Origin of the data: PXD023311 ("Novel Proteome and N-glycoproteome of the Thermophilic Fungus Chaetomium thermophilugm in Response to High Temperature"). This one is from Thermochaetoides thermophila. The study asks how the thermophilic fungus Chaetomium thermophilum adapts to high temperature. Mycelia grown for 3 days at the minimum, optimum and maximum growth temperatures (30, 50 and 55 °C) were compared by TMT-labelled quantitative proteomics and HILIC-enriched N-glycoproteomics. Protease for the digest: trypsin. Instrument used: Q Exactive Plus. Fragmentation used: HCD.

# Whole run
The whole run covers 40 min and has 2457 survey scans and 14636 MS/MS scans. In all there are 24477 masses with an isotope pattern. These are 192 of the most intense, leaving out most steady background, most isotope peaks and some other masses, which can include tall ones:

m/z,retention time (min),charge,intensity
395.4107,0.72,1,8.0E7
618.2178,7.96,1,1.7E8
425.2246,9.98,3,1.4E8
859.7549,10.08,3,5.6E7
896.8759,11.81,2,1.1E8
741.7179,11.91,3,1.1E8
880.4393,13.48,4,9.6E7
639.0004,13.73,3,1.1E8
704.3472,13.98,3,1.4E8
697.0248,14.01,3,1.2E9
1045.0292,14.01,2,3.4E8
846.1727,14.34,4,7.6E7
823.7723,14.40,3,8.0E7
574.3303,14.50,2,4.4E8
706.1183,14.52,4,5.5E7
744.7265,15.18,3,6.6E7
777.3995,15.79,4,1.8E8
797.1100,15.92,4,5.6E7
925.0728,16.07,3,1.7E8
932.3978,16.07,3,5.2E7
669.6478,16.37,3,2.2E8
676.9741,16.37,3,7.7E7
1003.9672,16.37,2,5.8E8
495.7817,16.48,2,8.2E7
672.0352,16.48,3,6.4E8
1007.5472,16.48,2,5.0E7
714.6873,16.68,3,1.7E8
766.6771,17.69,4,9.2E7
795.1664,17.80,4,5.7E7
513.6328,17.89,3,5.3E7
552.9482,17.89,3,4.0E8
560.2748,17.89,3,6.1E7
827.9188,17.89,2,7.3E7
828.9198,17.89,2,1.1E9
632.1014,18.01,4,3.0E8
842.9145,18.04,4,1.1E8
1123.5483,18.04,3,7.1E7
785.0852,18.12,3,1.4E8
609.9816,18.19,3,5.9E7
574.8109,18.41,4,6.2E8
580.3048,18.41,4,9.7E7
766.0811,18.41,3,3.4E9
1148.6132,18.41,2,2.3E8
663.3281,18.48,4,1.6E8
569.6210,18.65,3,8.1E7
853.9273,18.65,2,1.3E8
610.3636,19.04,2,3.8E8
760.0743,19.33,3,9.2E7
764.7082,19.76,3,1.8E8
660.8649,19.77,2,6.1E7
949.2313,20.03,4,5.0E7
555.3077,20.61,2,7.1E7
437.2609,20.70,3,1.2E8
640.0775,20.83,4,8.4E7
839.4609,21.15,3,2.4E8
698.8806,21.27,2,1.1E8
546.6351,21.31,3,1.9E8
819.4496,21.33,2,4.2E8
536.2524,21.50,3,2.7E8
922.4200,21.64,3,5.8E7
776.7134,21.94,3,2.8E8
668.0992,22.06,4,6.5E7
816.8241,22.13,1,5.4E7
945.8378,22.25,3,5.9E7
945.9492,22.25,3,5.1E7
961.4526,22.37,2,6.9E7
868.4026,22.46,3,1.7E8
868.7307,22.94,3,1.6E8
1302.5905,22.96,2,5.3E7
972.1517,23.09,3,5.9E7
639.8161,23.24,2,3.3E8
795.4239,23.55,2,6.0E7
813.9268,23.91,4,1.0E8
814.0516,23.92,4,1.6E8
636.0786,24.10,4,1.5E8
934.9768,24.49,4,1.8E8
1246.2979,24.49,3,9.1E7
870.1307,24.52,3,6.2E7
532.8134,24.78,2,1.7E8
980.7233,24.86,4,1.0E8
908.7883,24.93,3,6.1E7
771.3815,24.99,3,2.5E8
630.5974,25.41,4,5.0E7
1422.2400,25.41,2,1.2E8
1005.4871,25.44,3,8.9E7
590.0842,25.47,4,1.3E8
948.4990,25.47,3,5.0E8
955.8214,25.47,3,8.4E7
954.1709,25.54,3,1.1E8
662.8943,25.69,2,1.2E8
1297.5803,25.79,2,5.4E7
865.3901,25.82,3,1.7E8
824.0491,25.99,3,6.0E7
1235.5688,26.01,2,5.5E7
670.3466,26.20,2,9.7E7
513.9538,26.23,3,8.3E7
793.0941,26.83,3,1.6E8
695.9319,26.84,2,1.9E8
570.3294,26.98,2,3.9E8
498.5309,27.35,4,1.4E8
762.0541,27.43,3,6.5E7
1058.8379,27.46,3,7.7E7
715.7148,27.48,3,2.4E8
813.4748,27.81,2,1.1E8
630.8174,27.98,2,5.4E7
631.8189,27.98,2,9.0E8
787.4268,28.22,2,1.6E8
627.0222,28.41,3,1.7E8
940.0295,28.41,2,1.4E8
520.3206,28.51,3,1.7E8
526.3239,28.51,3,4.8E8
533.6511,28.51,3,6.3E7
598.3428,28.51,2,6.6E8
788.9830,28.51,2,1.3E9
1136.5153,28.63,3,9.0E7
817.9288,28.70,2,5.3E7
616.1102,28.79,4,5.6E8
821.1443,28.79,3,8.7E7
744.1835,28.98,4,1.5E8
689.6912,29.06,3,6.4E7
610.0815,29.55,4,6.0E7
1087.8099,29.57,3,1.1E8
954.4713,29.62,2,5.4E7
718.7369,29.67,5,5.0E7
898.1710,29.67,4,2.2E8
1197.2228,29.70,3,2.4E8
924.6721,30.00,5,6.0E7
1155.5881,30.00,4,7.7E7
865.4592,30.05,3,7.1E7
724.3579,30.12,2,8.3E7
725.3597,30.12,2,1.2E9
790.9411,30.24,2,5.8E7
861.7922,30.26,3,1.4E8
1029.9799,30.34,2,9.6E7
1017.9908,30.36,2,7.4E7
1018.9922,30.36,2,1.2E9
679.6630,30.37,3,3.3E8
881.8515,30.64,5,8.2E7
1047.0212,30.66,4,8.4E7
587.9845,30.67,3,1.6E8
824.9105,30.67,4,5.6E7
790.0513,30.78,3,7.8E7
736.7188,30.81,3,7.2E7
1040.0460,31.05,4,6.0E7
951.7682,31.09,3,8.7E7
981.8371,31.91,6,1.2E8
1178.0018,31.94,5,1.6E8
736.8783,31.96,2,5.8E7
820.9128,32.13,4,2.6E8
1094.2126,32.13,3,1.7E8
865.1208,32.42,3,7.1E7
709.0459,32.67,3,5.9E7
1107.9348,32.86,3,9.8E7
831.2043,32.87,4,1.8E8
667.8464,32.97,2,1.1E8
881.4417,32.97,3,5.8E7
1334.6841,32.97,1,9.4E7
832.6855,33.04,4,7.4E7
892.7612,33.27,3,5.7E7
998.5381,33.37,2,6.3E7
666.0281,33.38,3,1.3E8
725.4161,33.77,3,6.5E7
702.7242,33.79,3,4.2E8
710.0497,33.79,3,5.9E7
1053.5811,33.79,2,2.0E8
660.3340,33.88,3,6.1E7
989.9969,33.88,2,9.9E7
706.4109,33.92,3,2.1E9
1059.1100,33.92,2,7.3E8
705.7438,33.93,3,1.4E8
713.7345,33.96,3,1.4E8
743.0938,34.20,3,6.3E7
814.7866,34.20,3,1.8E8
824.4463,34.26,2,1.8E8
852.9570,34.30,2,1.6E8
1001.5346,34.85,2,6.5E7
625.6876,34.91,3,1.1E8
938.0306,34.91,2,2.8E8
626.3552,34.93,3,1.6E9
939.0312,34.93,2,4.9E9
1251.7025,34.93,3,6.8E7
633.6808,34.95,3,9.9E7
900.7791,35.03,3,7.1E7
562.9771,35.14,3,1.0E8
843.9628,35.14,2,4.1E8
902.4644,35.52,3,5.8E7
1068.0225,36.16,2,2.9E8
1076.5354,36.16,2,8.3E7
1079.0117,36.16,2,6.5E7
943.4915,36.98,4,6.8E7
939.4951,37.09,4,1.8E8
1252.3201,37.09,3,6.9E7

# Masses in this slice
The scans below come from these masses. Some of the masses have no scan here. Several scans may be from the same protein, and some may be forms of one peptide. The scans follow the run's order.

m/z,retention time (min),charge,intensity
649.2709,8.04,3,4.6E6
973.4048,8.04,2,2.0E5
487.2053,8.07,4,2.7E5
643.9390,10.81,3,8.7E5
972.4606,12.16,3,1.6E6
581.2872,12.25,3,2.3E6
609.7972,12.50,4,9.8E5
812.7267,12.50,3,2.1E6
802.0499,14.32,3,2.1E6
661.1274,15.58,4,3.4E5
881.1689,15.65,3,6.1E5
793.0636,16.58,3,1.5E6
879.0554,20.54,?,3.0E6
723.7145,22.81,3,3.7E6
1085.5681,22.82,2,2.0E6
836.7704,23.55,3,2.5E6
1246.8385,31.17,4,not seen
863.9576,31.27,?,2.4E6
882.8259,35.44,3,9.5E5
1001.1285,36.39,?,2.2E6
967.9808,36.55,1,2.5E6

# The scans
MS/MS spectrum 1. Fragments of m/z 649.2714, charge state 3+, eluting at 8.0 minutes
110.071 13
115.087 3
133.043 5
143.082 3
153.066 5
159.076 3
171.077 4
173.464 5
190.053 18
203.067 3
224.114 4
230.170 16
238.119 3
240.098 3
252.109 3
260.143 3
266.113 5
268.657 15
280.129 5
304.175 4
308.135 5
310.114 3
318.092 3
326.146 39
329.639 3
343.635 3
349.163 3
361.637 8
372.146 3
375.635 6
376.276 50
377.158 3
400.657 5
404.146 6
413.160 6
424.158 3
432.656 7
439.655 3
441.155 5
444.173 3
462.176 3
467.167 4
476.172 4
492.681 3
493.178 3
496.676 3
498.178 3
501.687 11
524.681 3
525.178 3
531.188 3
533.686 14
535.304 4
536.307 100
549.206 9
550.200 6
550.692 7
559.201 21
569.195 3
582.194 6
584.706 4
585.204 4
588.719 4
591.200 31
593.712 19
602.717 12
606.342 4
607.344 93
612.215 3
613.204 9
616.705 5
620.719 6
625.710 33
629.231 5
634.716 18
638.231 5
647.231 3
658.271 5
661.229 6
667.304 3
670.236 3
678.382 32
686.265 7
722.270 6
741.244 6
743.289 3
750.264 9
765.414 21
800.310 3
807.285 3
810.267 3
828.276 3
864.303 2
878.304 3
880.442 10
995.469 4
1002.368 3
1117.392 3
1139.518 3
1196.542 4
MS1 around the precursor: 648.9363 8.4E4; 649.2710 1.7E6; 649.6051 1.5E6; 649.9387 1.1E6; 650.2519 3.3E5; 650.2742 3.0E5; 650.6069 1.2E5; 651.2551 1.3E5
Rank 1: (+42.01)-M(+15.99)NHGDHGGSDDSAAC(+57.02)K(+229.16) (prob. 99%)
Protein: Copper transport protein (CTHT_0003850, G0RZR0, Chaetomium thermophilum)
Explained peaks: 110.071 imm(H), 115.087 internal AA-28, 133.043 imm(C(cam)), 143.082 internal AA, 159.076 internal SA, 190.053 b1, 203.067 internal SD, 224.114 internal NH-28, 230.170 intact tag, 240.098 b2-64, 252.109 internal NH, 260.143 y2-17^2+, 268.657 y2^2+, 304.175 y3^2+, 310.114 internal HGD, 318.092 internal SDD, 375.635 b6^2+, 376.276 y1, 377.158 b3-64, 404.146 b7^2+, 413.160 a3, 424.158 internal NHGD, 432.656 b8^2+, 441.155 b3, 467.167 b9-18^2+, 476.172 b9^2+, 498.178 b4, 524.681 b10-18^2+, 525.178 b10-17^2+, 533.686 b10^2+, 536.307 y2, 549.206 b5-64, 582.194 b11-18^2+, 591.200 b11^2+, 607.344 y3, 613.204 b5, 625.710 b12-18^2+, 634.716 b12^2+, 661.229 b13-18^2+, 667.304 y11^2+, 670.236 b13^2+, 678.382 y4, 686.265 b6-64, 722.270 a6, 743.289 b7-64, 750.264 b6, 765.414 y5, 800.310 b8-64, 807.285 b7, 864.303 b8, 880.442 y6, 995.469 y7, 1002.368 b10-64, 1117.392 b11-64, 1139.518 y9, 1196.542 y10

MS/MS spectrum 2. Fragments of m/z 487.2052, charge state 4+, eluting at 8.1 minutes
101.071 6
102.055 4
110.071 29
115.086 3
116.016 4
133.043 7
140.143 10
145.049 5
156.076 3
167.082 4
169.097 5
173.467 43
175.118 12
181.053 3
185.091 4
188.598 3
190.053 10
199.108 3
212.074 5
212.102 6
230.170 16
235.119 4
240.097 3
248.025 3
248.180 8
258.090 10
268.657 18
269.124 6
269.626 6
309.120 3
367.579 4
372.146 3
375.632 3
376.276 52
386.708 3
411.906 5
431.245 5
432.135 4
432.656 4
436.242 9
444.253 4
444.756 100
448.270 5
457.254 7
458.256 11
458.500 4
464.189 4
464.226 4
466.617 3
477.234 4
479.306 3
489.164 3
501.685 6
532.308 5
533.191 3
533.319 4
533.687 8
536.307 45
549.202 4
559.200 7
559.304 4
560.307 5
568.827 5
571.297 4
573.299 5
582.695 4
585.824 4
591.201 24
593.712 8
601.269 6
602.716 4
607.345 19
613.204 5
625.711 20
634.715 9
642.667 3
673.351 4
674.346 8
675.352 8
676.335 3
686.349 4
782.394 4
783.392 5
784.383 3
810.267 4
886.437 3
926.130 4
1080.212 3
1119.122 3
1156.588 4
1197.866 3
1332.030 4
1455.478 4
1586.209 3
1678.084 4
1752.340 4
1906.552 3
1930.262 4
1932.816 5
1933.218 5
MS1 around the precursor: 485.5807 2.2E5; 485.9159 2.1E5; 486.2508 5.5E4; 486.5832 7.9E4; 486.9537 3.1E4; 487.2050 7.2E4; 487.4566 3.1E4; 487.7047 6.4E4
Same neutral mass as scan 1, at another charge and at about the same time. The peaks in common include scan 1's b8^2+, b10^2+, b11^2+, b12^2+, y1, y2, y2^2+ and y3.
Rank 1: (+42.01)-M(+15.99)NHGDHGGSDDSAAC(+57.02)K(+229.16) (prob. 99%)
Protein: Copper transport protein (CTHT_0003850, G0RZR0, Chaetomium thermophilum)
Explained peaks: 110.071 imm(H), 133.043 imm(C(cam)), 190.053 b1, 212.074 b3-18^2+, 230.170 intact tag, 240.097 b2-64, 268.657 y2^2+, 375.632 b6^2+, 376.276 y1, 432.656 b8^2+, 533.687 b10^2+, 536.307 y2, 549.202 b5-64, 591.201 b11^2+, 607.345 y3, 613.204 b5, 625.711 b12-18^2+, 634.715 b12^2+

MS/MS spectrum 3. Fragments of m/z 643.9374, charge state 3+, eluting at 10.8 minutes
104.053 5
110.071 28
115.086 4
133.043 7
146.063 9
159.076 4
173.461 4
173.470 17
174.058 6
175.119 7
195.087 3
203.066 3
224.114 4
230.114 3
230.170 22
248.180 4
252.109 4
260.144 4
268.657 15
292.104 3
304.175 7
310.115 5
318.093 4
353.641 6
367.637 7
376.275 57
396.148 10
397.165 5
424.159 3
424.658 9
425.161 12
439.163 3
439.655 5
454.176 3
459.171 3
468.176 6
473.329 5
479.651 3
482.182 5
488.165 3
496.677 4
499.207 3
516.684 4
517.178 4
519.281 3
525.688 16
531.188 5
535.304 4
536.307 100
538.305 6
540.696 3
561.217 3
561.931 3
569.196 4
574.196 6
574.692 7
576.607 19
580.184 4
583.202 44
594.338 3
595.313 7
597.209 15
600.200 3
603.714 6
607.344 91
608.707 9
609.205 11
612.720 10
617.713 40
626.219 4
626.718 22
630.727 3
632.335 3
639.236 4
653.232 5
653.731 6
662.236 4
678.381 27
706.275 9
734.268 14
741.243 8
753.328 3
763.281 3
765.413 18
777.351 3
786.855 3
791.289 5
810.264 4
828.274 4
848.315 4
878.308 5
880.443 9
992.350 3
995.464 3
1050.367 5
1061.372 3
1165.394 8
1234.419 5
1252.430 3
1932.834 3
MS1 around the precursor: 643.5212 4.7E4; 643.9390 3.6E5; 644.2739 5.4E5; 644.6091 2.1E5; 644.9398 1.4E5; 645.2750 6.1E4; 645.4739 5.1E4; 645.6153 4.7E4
Compared with scan 2, this peptide measures about 16.00 Da lighter. Recurring here: scan 2's y1, y2, y2^2+ and y3. Moved by the same mass, divided by the ion's charge: scan 2's b1 to 174.058, b5 to 597.209, b6^2+ to 367.637, b8^2+ to 424.658, b10^2+ to 525.688.
Rank 1: (+42.01)-MNHGDHGGSDDSAAC(+57.02)K(+229.16) (prob. 99%)
Protein: Copper transport protein (CTHT_0003850, G0RZR0, Chaetomium thermophilum)
Explained peaks: 104.053 imm(M), 110.071 imm(H), 133.043 imm(C(cam)), 146.063 a1, 159.076 internal SA, 174.058 b1, 195.087 internal HG, 203.066 internal SD, 224.114 internal NH-28, 230.114 internal SAA, 230.170 intact tag, 252.109 internal NH, 260.144 y2-17^2+, 268.657 y2^2+, 304.175 y3^2+, 310.115 internal HGD, 318.093 internal SDD, 367.637 b6^2+, 376.275 y1, 396.148 b7^2+, 397.165 a3, 424.159 internal NHGD, 424.658 b8^2+, 425.161 b3, 459.171 b9-18^2+, 468.176 b9^2+, 482.182 b4, 516.684 b10-18^2+, 517.178 b10-17^2+, 519.281 y2-17, 525.688 b10^2+, 536.307 y2, 574.196 b11-18^2+, 574.692 b11-17^2+, 580.184 b5-17, 583.202 b11^2+, 597.209 b5, 607.344 y3, 617.713 b12-18^2+, 626.718 b12^2+, 653.232 b13-18^2+, 653.731 b13-18^2+ isotope, 662.236 b13^2+, 678.381 y4, 706.275 a6, 734.268 b6, 753.328 y13^2+, 765.413 y5, 791.289 b7, 848.315 b8, 880.443 y6, 995.464 y7, 1050.367 b10, 1165.394 b11, 1234.419 b12-18, 1252.430 b12

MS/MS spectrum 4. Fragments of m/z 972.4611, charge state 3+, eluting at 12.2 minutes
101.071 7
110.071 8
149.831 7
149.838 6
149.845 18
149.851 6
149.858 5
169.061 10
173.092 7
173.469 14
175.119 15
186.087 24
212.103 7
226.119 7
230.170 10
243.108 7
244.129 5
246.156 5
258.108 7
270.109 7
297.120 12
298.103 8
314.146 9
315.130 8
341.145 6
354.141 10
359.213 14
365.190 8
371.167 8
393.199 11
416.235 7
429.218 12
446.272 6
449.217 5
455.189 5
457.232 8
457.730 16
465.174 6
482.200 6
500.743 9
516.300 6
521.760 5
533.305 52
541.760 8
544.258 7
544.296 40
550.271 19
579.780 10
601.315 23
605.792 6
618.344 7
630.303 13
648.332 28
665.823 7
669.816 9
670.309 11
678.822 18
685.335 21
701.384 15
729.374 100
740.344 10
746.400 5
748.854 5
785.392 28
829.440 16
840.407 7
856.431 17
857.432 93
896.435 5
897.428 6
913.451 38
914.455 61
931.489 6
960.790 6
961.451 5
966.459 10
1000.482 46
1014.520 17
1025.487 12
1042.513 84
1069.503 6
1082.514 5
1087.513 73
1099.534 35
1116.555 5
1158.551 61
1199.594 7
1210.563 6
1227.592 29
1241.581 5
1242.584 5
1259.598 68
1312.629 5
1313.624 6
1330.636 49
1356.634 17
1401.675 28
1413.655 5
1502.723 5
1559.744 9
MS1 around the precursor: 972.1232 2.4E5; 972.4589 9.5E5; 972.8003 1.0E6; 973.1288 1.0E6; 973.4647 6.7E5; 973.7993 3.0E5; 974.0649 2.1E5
Rank 1: (+229.16)-EGQGQQGQGQEGTAATASSGAHDSSLAR (prob. 99%)
Protein: Phosphatidylinositol 3-kinase VPS34 (CTHT_0013240, G0S1D8, Chaetomium thermophilum)
Explained peaks: 101.071 imm(Q), 110.071 imm(H), 173.092 internal TA, 175.119 y1, 186.087 internal GQ, 226.119 internal TAA-18, 230.170 intact tag, 243.108 internal GQG, 244.129 internal TAA, 246.156 y2, 258.108 internal QE, 297.120 internal GQE-18, 314.146 internal QGQ, 315.130 internal GQE, 359.213 b1, 371.167 internal GQGQ, 393.199 y7^2+, 416.235 b2, 446.272 y4, 457.232 y9^2+, 500.743 y10^2+, 516.300 a3, 533.305 y5, 544.258 y11^2+, 544.296 b3, 579.780 y12^2+, 601.315 b4, 630.303 y13^2+, 648.332 y6, 665.823 y14^2+, 729.374 b5, 785.392 y7, 829.440 a6, 840.407 b6-17, 856.431 y8, 857.432 b6, 896.435 b7-18, 897.428 b7-17, 913.451 y9, 914.455 b7, 966.459 precursor-18^3+, 1000.482 y10, 1014.520 a8, 1025.487 b8-17, 1042.513 b8, 1069.503 y11-18, 1082.514 b9-17, 1087.513 y11, 1099.534 b9, 1158.551 y12, 1199.594 a10, 1210.563 b10-17, 1227.592 b10, 1241.581 y13-18, 1242.584 y13-18 isotope, 1259.598 y13, 1312.629 y14-18, 1313.624 y14-18 isotope, 1330.636 y14, 1356.634 b11, 1401.675 y15, 1413.655 b12, 1502.723 y16, 1559.744 y17

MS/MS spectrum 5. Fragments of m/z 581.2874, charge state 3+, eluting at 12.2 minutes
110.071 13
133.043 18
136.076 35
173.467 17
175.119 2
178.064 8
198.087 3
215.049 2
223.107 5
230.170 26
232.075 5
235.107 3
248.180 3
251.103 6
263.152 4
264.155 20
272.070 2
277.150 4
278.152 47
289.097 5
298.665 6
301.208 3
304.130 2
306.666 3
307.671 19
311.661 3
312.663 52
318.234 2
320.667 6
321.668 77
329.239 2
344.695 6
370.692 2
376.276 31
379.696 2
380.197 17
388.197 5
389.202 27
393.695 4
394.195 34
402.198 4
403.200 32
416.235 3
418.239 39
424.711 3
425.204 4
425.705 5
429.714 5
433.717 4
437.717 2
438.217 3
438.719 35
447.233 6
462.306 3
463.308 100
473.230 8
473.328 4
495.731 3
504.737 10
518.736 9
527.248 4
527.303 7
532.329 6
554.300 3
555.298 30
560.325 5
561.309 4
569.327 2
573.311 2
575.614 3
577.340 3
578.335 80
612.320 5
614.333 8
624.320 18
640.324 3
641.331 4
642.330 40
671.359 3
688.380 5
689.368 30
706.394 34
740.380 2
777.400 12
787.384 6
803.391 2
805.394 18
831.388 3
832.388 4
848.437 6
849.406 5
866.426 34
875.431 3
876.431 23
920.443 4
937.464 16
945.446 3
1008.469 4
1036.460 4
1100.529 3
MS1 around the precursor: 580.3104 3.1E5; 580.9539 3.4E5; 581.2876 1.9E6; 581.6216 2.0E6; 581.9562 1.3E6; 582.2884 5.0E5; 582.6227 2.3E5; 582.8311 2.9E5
Rank 1: no confident match

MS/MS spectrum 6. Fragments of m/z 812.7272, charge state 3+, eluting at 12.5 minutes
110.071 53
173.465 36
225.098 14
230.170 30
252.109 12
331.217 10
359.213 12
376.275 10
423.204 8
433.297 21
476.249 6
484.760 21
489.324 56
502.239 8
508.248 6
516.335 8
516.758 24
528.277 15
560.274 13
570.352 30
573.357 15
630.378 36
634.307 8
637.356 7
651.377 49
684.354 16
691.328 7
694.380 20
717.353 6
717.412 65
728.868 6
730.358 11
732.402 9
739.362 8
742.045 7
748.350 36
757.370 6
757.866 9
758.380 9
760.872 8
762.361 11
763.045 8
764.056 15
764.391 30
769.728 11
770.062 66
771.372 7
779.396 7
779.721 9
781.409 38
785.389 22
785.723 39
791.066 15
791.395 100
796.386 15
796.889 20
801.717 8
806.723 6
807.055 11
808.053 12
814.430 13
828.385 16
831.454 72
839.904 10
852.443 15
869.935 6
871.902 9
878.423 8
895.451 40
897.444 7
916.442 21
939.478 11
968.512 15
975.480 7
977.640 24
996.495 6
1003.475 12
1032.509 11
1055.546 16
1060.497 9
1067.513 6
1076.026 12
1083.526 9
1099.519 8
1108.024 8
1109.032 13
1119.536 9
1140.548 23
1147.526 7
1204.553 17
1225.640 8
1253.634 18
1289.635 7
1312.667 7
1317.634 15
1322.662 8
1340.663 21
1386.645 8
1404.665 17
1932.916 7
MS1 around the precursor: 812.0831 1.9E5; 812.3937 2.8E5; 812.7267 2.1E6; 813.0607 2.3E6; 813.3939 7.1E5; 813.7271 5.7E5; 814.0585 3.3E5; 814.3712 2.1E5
Rank 1: (+229.16)-EM(+15.99)QGGPASGSGLSHNSGGM(+15.99)GK(+229.16) (prob. 99%)
Protein: Ras-like protein (CTHT_0039070, G0S3W0, Chaetomium thermophilum)
Explained peaks: 110.071 imm(H), 230.170 intact tag, 331.217 a1, 359.213 b1, 376.275 y1, 433.297 y2, 484.760 y8-64^2+, 508.248 y8-17^2+, 516.335 y3-64, 516.758 y8^2+, 528.277 y9-64^2+, 560.274 y9^2+, 573.357 y4-64, 630.378 y5-64, 634.307 b3, 637.356 y4, 684.354 b5-64, 691.328 b4, 694.380 y5, 717.353 y13^2+, 717.412 y6-64, 728.868 y14-64^2+, 748.350 b5, 760.872 y14^2+, 762.361 b14-18^2+, 764.391 y15-64^2+, 771.372 b14^2+, 781.409 y6, 791.395 precursor-64^3+, 796.386 y15^2+, 796.889 y15^2+ isotope, 806.723 precursor-18^3+, 807.055 precursor-17^3+, 828.385 b15^2+, 831.454 y7-64, 852.443 b7-64, 871.902 b16^2+, 878.423 y7-17, 895.451 y7, 916.442 b7, 939.478 b8-64, 968.512 y8-64, 975.480 a8, 996.495 b9-64, 1003.475 b8, 1032.509 y8, 1055.546 y9-64, 1060.497 b9, 1083.526 b10-64, 1119.536 y9, 1140.548 b11-64, 1147.526 b10, 1204.553 b11, 1253.634 b12-64, 1289.635 y11, 1317.634 b12, 1340.663 b13-64, 1386.645 b13-18, 1404.665 b13

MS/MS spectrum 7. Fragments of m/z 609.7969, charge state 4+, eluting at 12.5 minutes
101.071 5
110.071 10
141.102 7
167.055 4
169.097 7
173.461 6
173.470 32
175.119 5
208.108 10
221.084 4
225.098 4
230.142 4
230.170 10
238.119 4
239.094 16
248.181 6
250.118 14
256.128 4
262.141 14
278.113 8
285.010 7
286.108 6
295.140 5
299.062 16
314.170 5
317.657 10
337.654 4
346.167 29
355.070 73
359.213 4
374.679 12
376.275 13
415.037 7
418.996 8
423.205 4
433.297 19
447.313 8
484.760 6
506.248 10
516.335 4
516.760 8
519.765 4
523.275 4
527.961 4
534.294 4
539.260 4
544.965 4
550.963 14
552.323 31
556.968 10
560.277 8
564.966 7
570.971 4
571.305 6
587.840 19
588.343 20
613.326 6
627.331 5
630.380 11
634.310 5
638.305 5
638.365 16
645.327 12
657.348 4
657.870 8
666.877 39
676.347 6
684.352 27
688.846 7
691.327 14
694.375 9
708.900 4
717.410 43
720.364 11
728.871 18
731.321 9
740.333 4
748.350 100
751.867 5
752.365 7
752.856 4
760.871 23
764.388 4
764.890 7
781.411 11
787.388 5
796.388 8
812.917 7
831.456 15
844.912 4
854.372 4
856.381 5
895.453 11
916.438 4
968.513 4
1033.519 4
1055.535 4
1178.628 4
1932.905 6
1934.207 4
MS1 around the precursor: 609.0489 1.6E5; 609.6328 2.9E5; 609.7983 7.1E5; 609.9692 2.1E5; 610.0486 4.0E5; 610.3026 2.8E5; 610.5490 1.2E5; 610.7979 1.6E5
Same neutral mass as scan 6, in a different charge state and at about the same time. Shared peaks include scan 6's y2, y5, y6, y7, y8^2+, y9^2+, y14^2+ and y15^2+.
Rank 1: (+229.16)-EM(+15.99)QGGPASGSGLSHNSGGM(+15.99)GK(+229.16) (prob. 99%)
Protein: Ras-like protein (CTHT_0039070, G0S3W0, Chaetomium thermophilum)
Explained peaks: 101.071 imm(Q), 110.071 imm(H), 230.170 intact tag, 238.119 internal PAS-18, 256.128 internal PAS, 359.213 b1, 376.275 y1, 433.297 y2, 484.760 y8-64^2+, 506.248 b2, 516.335 y3-64, 516.760 y8^2+, 560.277 y9^2+, 613.326 y11-64^2+, 627.331 b4-64, 630.380 y5-64, 634.310 b3, 645.327 y11^2+, 684.352 b5-64, 688.846 y12^2+, 691.327 b4, 694.375 y5, 717.410 y6-64, 728.871 y14-64^2+, 731.321 b5-17, 748.350 b5, 751.867 y14-18^2+, 752.365 y14-17^2+, 760.871 y14^2+, 764.388 y6-17, 781.411 y6, 787.388 y15-18^2+, 796.388 y15^2+, 812.917 y16-64^2+, 831.456 y7-64, 844.912 y16^2+, 895.453 y7, 916.438 b7, 968.513 y8-64

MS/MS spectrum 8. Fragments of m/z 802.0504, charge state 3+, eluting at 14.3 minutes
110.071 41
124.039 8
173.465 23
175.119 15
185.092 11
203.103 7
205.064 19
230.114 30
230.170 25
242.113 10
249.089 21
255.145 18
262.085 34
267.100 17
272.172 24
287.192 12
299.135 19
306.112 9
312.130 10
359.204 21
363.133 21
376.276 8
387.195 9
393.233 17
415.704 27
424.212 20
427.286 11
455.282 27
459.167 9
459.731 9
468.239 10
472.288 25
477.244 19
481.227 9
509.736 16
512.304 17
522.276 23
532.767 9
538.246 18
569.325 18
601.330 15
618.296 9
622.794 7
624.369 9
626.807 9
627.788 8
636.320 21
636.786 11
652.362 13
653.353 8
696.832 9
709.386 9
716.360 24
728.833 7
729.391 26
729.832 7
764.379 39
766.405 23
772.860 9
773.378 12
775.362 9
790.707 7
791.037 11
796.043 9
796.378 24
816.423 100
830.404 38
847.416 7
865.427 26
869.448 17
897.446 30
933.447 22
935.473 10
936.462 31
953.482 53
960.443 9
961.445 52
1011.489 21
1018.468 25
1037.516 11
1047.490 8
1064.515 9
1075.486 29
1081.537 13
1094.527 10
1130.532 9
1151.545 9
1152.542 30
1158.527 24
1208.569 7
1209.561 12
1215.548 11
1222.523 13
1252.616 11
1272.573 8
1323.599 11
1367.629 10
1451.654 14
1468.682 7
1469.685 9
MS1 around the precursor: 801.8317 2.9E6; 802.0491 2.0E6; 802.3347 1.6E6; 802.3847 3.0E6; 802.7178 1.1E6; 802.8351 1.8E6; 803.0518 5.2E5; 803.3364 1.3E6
Rank 1: (+229.16)-YENQTATDGNQHSQELSPR (prob. 99%)
Protein: Filamentation protein (CTHT_0025140, G0S5Q9, Chaetomium thermophilum)
Explained peaks: 110.071 imm(H), 175.119 y1, 185.092 internal SP, 230.114 internal QT, 230.170 intact tag, 255.145 y2-17, 272.172 y2, 359.204 y3, 393.233 b1, 468.239 y8-18^2+, 472.288 y4, 477.244 y8^2+, 522.276 b2, 532.767 y9-17^2+, 601.330 y5, 618.296 y11-17^2+, 626.807 y11^2+, 636.320 b3, 729.391 y6, 764.379 b4, 796.043 precursor-18^3+, 796.378 precursor-17^3+, 816.423 y7, 847.416 b5-18, 865.427 b5, 935.473 y8-18, 936.462 b6, 953.482 y8, 1037.516 b7, 1064.515 y9-17, 1081.537 y9, 1152.542 b8, 1209.561 b9, 1252.616 y11, 1323.599 b10, 1367.629 y12, 1451.654 b11, 1468.682 y13, 1469.685 y13 isotope

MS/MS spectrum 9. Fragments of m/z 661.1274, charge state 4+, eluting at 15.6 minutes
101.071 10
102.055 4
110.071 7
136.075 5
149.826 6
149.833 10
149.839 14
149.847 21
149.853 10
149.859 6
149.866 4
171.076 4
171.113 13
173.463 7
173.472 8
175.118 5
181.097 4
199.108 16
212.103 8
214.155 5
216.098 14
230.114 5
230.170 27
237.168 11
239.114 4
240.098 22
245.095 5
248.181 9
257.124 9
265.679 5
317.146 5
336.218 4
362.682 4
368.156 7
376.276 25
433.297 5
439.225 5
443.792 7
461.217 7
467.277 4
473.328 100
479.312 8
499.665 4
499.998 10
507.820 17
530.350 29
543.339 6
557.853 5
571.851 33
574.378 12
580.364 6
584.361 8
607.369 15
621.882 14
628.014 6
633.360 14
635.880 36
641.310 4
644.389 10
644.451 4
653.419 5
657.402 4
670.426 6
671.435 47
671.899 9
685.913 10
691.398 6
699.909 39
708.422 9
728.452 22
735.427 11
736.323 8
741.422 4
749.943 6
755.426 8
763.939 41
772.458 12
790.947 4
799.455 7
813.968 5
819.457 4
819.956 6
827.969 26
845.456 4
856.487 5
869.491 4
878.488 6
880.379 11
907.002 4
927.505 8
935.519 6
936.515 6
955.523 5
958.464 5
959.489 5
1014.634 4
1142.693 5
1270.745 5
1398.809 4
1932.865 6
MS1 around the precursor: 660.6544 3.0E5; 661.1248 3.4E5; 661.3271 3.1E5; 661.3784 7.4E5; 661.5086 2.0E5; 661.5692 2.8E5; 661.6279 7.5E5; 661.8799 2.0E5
Rank 1: (+229.16)-K(+229.16)LE(+57.02)QQQQQQTNTPTPK(+229.16) (prob. 75%)
Protein: Putative transcription elongation factor (CTHT_0060860, G0SF55, Chaetomium thermophilum), if the peptide is right
Explained peaks: 101.071 imm(Q), 171.113 internal TP-28, 181.097 internal TP-18, 199.108 internal TP, 212.103 internal QT-18, 216.098 internal TN, 230.114 internal QT, 230.170 intact tag, 237.168 y2^2+, 257.124 internal QQ, 317.146 internal TNT, 336.218 y4^2+, 376.276 y1, 443.792 b3^2+, 473.328 y2, 507.820 b4^2+, 571.851 b5^2+, 574.378 y3, 635.880 b6^2+, 653.419 y4-18, 671.435 y4, 691.398 b7-17^2+, 699.909 b7^2+, 755.426 b8-17^2+, 763.939 b8^2+, 819.457 b9-17^2+, 819.956 b9-17^2+ isotope, 827.969 b9^2+, 869.491 y6-17, 878.488 b10^2+, 935.519 b11^2+, 1014.634 b4, 1142.693 b5, 1270.745 b6, 1398.809 b7

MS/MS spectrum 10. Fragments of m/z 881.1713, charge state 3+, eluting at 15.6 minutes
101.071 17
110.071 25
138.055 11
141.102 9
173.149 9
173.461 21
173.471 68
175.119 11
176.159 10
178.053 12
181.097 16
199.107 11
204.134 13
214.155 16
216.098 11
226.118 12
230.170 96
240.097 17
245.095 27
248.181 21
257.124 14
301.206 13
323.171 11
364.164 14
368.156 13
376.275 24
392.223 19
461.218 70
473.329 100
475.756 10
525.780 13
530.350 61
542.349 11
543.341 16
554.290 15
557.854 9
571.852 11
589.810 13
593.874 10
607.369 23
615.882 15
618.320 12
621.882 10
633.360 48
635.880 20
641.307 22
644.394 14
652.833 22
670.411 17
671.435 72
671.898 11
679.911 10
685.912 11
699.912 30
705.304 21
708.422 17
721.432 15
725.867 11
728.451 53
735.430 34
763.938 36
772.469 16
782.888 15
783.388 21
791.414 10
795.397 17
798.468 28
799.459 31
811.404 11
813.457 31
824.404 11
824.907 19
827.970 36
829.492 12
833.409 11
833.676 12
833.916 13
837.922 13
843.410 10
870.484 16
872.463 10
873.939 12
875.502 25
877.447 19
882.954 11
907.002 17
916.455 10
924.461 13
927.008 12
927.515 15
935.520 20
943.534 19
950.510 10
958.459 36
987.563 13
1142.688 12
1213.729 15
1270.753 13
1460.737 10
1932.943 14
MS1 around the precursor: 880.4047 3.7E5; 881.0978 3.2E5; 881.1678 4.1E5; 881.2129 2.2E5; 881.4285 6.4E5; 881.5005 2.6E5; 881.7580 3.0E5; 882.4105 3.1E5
Rank 1: (+229.16)-K(+229.16)LE(+57.02)QQQQQQTNTPTPK(+229.16) (prob. 70%)
Protein: Putative transcription elongation factor (CTHT_0060860, G0SF55, Chaetomium thermophilum), if the peptide is right
Explained peaks: 101.071 imm(Q), 230.170 intact tag, 376.275 y1, 473.329 y2, 571.852 b5^2+, 635.880 b6^2+, 671.435 y4, 699.912 b7^2+, 763.938 b8^2+, 772.469 y5, 827.970 b9^2+, 875.502 precursor-17^3+, 927.008 b11-17^2+, 927.515 b11-17^2+ isotope, 935.520 b11^2+, 987.563 y7, 1142.688 b5, 1270.753 b6

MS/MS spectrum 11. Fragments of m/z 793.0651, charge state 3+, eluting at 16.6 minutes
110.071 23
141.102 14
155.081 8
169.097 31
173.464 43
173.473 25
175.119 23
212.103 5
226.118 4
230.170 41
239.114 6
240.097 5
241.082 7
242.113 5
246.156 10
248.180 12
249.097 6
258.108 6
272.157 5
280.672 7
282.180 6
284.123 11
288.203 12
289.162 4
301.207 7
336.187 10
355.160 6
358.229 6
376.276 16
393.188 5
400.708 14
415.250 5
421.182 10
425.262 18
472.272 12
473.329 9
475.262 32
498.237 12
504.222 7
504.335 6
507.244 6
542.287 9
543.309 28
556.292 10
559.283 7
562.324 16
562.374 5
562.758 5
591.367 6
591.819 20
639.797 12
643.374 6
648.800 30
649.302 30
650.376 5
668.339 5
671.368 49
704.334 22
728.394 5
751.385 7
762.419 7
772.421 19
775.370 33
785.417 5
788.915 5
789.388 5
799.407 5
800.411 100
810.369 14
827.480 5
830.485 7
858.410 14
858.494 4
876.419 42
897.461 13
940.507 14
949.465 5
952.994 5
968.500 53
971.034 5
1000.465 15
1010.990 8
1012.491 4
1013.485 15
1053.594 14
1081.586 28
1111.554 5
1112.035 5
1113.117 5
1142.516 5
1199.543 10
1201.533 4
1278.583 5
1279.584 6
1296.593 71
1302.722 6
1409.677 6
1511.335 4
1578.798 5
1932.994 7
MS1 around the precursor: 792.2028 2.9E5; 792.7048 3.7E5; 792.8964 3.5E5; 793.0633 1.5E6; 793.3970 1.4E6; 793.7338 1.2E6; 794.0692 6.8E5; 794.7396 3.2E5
Rank 1: (+229.16)-QGQQGDEQDQNQQEK(+229.16)R at M+3 (prob. 40%)
Protein: Serine/threonine-protein phosphatase 2A 56 kDa regulatory subunit (CTHT_0061290, G0SF98, Chaetomium thermophilum), if the peptide is right
Explained peaks: 175.119 y1, 230.170 intact tag, 358.229 b1, 415.250 b2, 543.309 b3, 643.374 a4, 671.368 b4, 728.394 b5, 1000.465 y15-17^2+

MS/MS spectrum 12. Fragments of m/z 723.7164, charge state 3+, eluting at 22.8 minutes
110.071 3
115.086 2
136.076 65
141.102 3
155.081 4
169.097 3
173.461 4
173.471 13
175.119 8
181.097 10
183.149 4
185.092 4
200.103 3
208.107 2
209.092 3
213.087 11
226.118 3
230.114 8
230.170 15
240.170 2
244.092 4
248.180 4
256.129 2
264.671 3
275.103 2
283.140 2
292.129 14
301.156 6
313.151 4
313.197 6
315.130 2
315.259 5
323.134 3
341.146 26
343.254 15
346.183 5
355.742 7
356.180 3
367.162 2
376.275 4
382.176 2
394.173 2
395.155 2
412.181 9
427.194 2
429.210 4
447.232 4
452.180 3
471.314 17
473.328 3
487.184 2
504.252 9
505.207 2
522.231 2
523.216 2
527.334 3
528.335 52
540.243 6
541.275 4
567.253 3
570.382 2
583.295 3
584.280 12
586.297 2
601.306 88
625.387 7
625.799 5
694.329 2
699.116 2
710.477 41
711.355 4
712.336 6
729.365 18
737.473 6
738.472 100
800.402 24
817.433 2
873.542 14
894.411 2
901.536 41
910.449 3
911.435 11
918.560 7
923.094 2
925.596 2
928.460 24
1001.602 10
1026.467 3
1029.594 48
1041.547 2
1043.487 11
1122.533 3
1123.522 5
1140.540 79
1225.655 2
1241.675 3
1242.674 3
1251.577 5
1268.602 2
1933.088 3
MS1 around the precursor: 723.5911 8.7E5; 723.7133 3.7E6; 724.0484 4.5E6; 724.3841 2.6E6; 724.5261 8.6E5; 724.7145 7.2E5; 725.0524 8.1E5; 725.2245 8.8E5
Rank 1: (+229.16)-IQGPIYQPDQAQPGTGNR (prob. 99%)
Protein: Exportin-1 C-terminal domain-containing protein (CTHT_0002400, G0RZB7, Chaetomium thermophilum)
Explained peaks: 136.076 imm(Y), 155.081 internal GP, 175.119 y1, 185.092 internal PD-28, 200.103 internal QA, 213.087 internal PD, 226.118 internal QP, 230.170 intact tag, 244.092 internal DQ, 256.129 internal PGT, 283.140 internal QGP, 292.129 internal YQ, 301.156 y6^2+, 313.151 internal PGTG, 315.130 internal DQA, 315.259 a1, 341.146 internal QPD, 343.254 b1, 346.183 y3, 356.180 y7-18^2+, 412.181 internal PDQA, 427.194 internal PGTGN, 447.232 y4, 471.314 b2, 504.252 y5, 528.335 b3, 540.243 internal PDQAQ, 583.295 y6-18, 584.280 y6-17, 601.306 y6, 625.387 b4, 625.799 y12-18^2+, 710.477 a5, 711.355 y7-18, 712.336 y7-17, 729.365 y7, 738.472 b5, 800.402 y8, 873.542 a6, 901.536 b6, 910.449 y9-18, 911.435 y9-17, 928.460 y9, 1001.602 a7, 1026.467 y10-17, 1029.594 b7, 1043.487 y10, 1122.533 y11-18, 1123.522 y11-17, 1140.540 y11, 1241.675 b9, 1242.674 b9 isotope, 1251.577 y12-17, 1268.602 y12

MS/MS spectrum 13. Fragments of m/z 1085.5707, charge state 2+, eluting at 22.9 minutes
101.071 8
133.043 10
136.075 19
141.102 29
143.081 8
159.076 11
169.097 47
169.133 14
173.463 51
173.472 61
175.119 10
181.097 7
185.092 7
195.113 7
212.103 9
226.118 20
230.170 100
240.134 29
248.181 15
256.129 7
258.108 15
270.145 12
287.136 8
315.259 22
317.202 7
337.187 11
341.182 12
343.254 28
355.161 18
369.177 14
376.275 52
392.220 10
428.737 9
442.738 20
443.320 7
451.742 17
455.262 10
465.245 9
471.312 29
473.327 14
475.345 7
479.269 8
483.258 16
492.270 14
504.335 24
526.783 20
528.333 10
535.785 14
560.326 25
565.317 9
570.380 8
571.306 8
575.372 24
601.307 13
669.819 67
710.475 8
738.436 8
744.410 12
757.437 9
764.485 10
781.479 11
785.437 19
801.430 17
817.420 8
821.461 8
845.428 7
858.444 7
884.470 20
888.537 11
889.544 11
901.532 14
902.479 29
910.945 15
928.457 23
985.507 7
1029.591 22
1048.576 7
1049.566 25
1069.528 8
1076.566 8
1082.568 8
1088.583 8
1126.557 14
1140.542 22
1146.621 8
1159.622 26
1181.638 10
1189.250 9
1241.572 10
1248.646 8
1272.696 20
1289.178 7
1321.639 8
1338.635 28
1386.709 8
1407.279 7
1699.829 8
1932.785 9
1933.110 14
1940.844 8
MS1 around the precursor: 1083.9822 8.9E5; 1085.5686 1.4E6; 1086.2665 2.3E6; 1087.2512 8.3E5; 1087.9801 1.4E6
Rank 1: (+229.16)-IQGPIYQPDQAQPGTGNR at M+1 (prob. 85%)
Protein: Exportin-1 C-terminal domain-containing protein (CTHT_0002400, G0RZB7, Chaetomium thermophilum)
Explained peaks: 101.071 imm(Q), 136.075 imm(Y), 175.119 y1, 230.170 intact tag, 315.259 a1, 343.254 b1, 443.320 a2, 471.312 b2, 528.333 b3, 601.307 y6, 901.532 b6, 928.457 y9, 1029.591 b7, 1140.542 y11

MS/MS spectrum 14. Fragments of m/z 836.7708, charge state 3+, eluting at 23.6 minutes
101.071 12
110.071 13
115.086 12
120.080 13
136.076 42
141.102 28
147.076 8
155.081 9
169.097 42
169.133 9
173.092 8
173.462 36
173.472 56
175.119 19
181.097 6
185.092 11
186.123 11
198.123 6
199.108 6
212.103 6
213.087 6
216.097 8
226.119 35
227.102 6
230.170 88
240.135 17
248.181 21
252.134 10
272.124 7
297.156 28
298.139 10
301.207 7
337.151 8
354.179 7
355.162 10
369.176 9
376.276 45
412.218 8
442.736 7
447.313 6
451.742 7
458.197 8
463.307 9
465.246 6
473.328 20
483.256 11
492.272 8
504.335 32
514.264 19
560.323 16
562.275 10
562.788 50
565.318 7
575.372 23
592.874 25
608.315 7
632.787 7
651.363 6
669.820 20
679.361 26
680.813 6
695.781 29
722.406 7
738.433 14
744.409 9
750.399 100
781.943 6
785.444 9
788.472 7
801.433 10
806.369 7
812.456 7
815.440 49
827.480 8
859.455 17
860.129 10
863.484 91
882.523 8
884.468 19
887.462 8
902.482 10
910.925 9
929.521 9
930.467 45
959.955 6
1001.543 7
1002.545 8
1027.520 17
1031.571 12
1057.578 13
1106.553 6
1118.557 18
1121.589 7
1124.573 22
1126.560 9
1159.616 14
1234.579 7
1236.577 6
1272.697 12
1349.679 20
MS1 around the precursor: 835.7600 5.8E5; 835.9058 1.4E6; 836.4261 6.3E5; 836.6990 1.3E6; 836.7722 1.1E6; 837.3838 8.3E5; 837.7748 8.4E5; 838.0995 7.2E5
Rank 1: (+229.16)-YTGGAAIPAQPQPPN(+0.98)GANSTPIR (prob. 98%)
Protein: Serine/threonine-protein phosphatase 2A 56 kDa regulatory subunit (CTHT_0061290, G0SF98, Chaetomium thermophilum)
Explained peaks: 101.071 imm(Q), 136.076 imm(Y), 175.119 y1, 216.097 internal TGG, 230.170 intact tag, 297.156 internal PAQ, 354.179 internal QPQ, 514.264 y10^2+, 562.788 y11^2+, 608.315 b4, 651.363 a5, 679.361 b5, 722.406 a6, 750.399 b6, 815.440 y8, 863.484 b7, 930.467 y9, 1027.520 y10, 1031.571 b9, 1106.553 y11-18, 1124.573 y11, 1159.616 b10, 1349.679 y13

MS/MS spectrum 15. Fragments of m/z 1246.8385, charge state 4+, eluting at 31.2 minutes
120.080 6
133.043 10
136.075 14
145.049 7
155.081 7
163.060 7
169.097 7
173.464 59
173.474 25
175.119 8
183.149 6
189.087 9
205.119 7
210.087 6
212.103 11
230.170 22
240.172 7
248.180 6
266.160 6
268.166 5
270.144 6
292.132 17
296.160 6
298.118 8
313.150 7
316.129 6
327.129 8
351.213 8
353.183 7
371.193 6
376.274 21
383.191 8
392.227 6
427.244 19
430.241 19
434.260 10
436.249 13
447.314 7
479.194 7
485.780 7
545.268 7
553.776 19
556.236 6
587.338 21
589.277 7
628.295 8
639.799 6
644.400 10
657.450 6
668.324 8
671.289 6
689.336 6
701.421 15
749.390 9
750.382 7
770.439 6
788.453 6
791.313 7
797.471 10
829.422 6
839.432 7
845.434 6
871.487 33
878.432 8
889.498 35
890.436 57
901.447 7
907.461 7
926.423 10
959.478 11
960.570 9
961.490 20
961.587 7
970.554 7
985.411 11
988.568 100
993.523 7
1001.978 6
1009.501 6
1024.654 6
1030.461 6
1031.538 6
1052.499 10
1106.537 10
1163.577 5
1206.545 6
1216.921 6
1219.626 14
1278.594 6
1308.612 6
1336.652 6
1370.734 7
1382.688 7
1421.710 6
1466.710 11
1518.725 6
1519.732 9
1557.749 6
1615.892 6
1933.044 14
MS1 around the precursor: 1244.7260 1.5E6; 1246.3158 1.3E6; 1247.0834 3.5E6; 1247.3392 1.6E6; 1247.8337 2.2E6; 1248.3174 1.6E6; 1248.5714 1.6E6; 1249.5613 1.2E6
Rank 1: (+229.16)-ASQNSQNFLYSSQPNDTQPFSQQEIDPNAPLSDEVEDEEK(+229.16) (prob. 90%)
Protein: Uncharacterized protein (CTHT_0054330, G0SBP7, Chaetomium thermophilum)
Explained peaks: 120.080 imm(F), 136.075 imm(Y), 230.170 intact tag, 376.274 y1, 545.268 y7-17^2+, 553.776 y7^2+, 749.390 y4, 845.434 b6, 878.432 y5, 959.478 b7, 1106.537 b8, 1219.626 b9, 1308.612 y9, 1382.688 b10, 1421.710 y10, 1518.725 y11, 1519.732 y11 isotope

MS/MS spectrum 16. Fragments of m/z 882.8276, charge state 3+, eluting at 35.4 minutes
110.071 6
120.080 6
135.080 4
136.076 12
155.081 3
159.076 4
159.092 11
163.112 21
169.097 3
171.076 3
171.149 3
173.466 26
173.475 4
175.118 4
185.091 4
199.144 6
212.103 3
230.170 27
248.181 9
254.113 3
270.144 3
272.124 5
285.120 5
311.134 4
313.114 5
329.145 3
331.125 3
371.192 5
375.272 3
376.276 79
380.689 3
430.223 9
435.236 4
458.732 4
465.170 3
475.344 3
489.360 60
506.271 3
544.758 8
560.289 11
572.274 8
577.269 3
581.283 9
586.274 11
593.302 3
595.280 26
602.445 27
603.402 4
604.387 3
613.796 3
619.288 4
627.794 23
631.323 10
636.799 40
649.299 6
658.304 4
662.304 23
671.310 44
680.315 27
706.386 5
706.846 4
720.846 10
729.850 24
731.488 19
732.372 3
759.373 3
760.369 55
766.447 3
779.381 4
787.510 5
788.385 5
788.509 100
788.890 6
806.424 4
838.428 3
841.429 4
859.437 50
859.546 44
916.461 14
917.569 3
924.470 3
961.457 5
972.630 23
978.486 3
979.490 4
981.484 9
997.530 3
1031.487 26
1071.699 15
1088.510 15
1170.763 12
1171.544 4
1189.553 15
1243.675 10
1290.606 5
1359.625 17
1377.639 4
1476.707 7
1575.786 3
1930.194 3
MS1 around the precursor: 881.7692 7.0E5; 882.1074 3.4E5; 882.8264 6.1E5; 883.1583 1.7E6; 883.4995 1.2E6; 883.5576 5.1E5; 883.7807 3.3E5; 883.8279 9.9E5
Rank 1: (+229.16)-SQDAEVGDGTTSVVVLAGEILK(+229.16) (prob. 99%)
Protein: T-complex protein 1 subunit eta (CTHT_0018870, G0S2X8, Chaetomium thermophilum)
Explained peaks: 159.076 internal GT, 171.149 internal VV-28, 199.144 internal VV, 230.170 intact tag, 272.124 internal VGD, 329.145 internal VGDG, 331.125 internal GDGT, 371.192 internal LAGE, 376.276 y1, 489.360 y2, 560.289 b3, 602.445 y3, 631.323 b4, 731.488 y4, 732.372 a5, 760.369 b5, 788.509 y5, 841.429 b6-18, 859.437 b6, 859.546 y6, 916.461 b7, 972.630 y7, 1031.487 b8, 1071.699 y8, 1088.510 b9, 1170.763 y9, 1171.544 b10-18, 1189.553 b10, 1290.606 b11, 1359.625 b12-18, 1377.639 b12, 1476.707 b13, 1575.786 b14

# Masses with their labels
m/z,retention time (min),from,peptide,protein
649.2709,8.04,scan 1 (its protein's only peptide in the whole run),(+42.01)-M(+15.99)NHGDHGGSDDSAAC(+57.02)K(+229.16),Copper transport protein (G0RZR0) (rests on one peptide)
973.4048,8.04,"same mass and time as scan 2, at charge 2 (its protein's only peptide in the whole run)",(+42.01)-M(+15.99)NHGDHGGSDDSAAC(+57.02)K(+229.16),Copper transport protein (G0RZR0) (rests on one peptide)
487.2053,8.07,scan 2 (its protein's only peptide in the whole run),(+42.01)-M(+15.99)NHGDHGGSDDSAAC(+57.02)K(+229.16),Copper transport protein (G0RZR0) (rests on one peptide)
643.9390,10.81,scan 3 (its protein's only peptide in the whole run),(+42.01)-MNHGDHGGSDDSAAC(+57.02)K(+229.16),Copper transport protein (G0RZR0) (rests on one peptide)
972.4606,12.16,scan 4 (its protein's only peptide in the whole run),(+229.16)-EGQGQQGQGQEGTAATASSGAHDSSLAR,Phosphatidylinositol 3-kinase VPS34 (G0S1D8) (rests on one peptide)
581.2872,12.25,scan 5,unknown,-
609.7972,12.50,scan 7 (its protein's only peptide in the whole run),(+229.16)-EM(+15.99)QGGPASGSGLSHNSGGM(+15.99)GK(+229.16),Ras-like protein (G0S3W0) (rests on one peptide)
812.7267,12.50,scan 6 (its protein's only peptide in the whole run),(+229.16)-EM(+15.99)QGGPASGSGLSHNSGGM(+15.99)GK(+229.16),Ras-like protein (G0S3W0) (rests on one peptide)
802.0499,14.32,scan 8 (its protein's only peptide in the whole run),(+229.16)-YENQTATDGNQHSQELSPR,Filamentation protein (G0S5Q9) (rests on one peptide)
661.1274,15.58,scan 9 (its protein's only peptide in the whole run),(+229.16)-K(+229.16)LE(+57.02)QQQQQQTNTPTPK(+229.16) (uncertain),"Putative transcription elongation factor (G0SF55), if the peptide is right (rests on one peptide)"
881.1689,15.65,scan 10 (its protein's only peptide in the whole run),(+229.16)-K(+229.16)LE(+57.02)QQQQQQTNTPTPK(+229.16) (uncertain),"Putative transcription elongation factor (G0SF55), if the peptide is right (rests on one peptide)"
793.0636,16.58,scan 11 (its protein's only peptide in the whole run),(+229.16)-QGQQGDEQDQNQQEK(+229.16)R at M+3 (only a guess),"Serine/threonine-protein phosphatase 2A 56 kDa regulatory subunit (G0SF98), if the peptide is right (rests on one peptide)"
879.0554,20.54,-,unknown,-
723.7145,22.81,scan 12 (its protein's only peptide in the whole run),(+229.16)-IQGPIYQPDQAQPGTGNR,Exportin-1 C-terminal domain-containing protein (G0RZB7) (rests on one peptide)
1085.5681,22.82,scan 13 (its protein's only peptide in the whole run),(+229.16)-IQGPIYQPDQAQPGTGNR at M+1,Exportin-1 C-terminal domain-containing protein (G0RZB7) (rests on one peptide)
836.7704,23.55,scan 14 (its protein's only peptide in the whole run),(+229.16)-YTGGAAIPAQPQPPN(+0.98)GANSTPIR,Serine/threonine-protein phosphatase 2A 56 kDa regulatory subunit (G0SF98) (rests on one peptide)
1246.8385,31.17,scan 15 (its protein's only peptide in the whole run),(+229.16)-ASQNSQNFLYSSQPNDTQPFSQQEIDPNAPLSDEVEDEEK(+229.16),Uncharacterized protein (G0SBP7) (rests on one peptide)
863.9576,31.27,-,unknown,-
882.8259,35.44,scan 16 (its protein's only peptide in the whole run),(+229.16)-SQDAEVGDGTTSVVVLAGEILK(+229.16),T-complex protein 1 subunit eta (G0S2X8) (rests on one peptide)
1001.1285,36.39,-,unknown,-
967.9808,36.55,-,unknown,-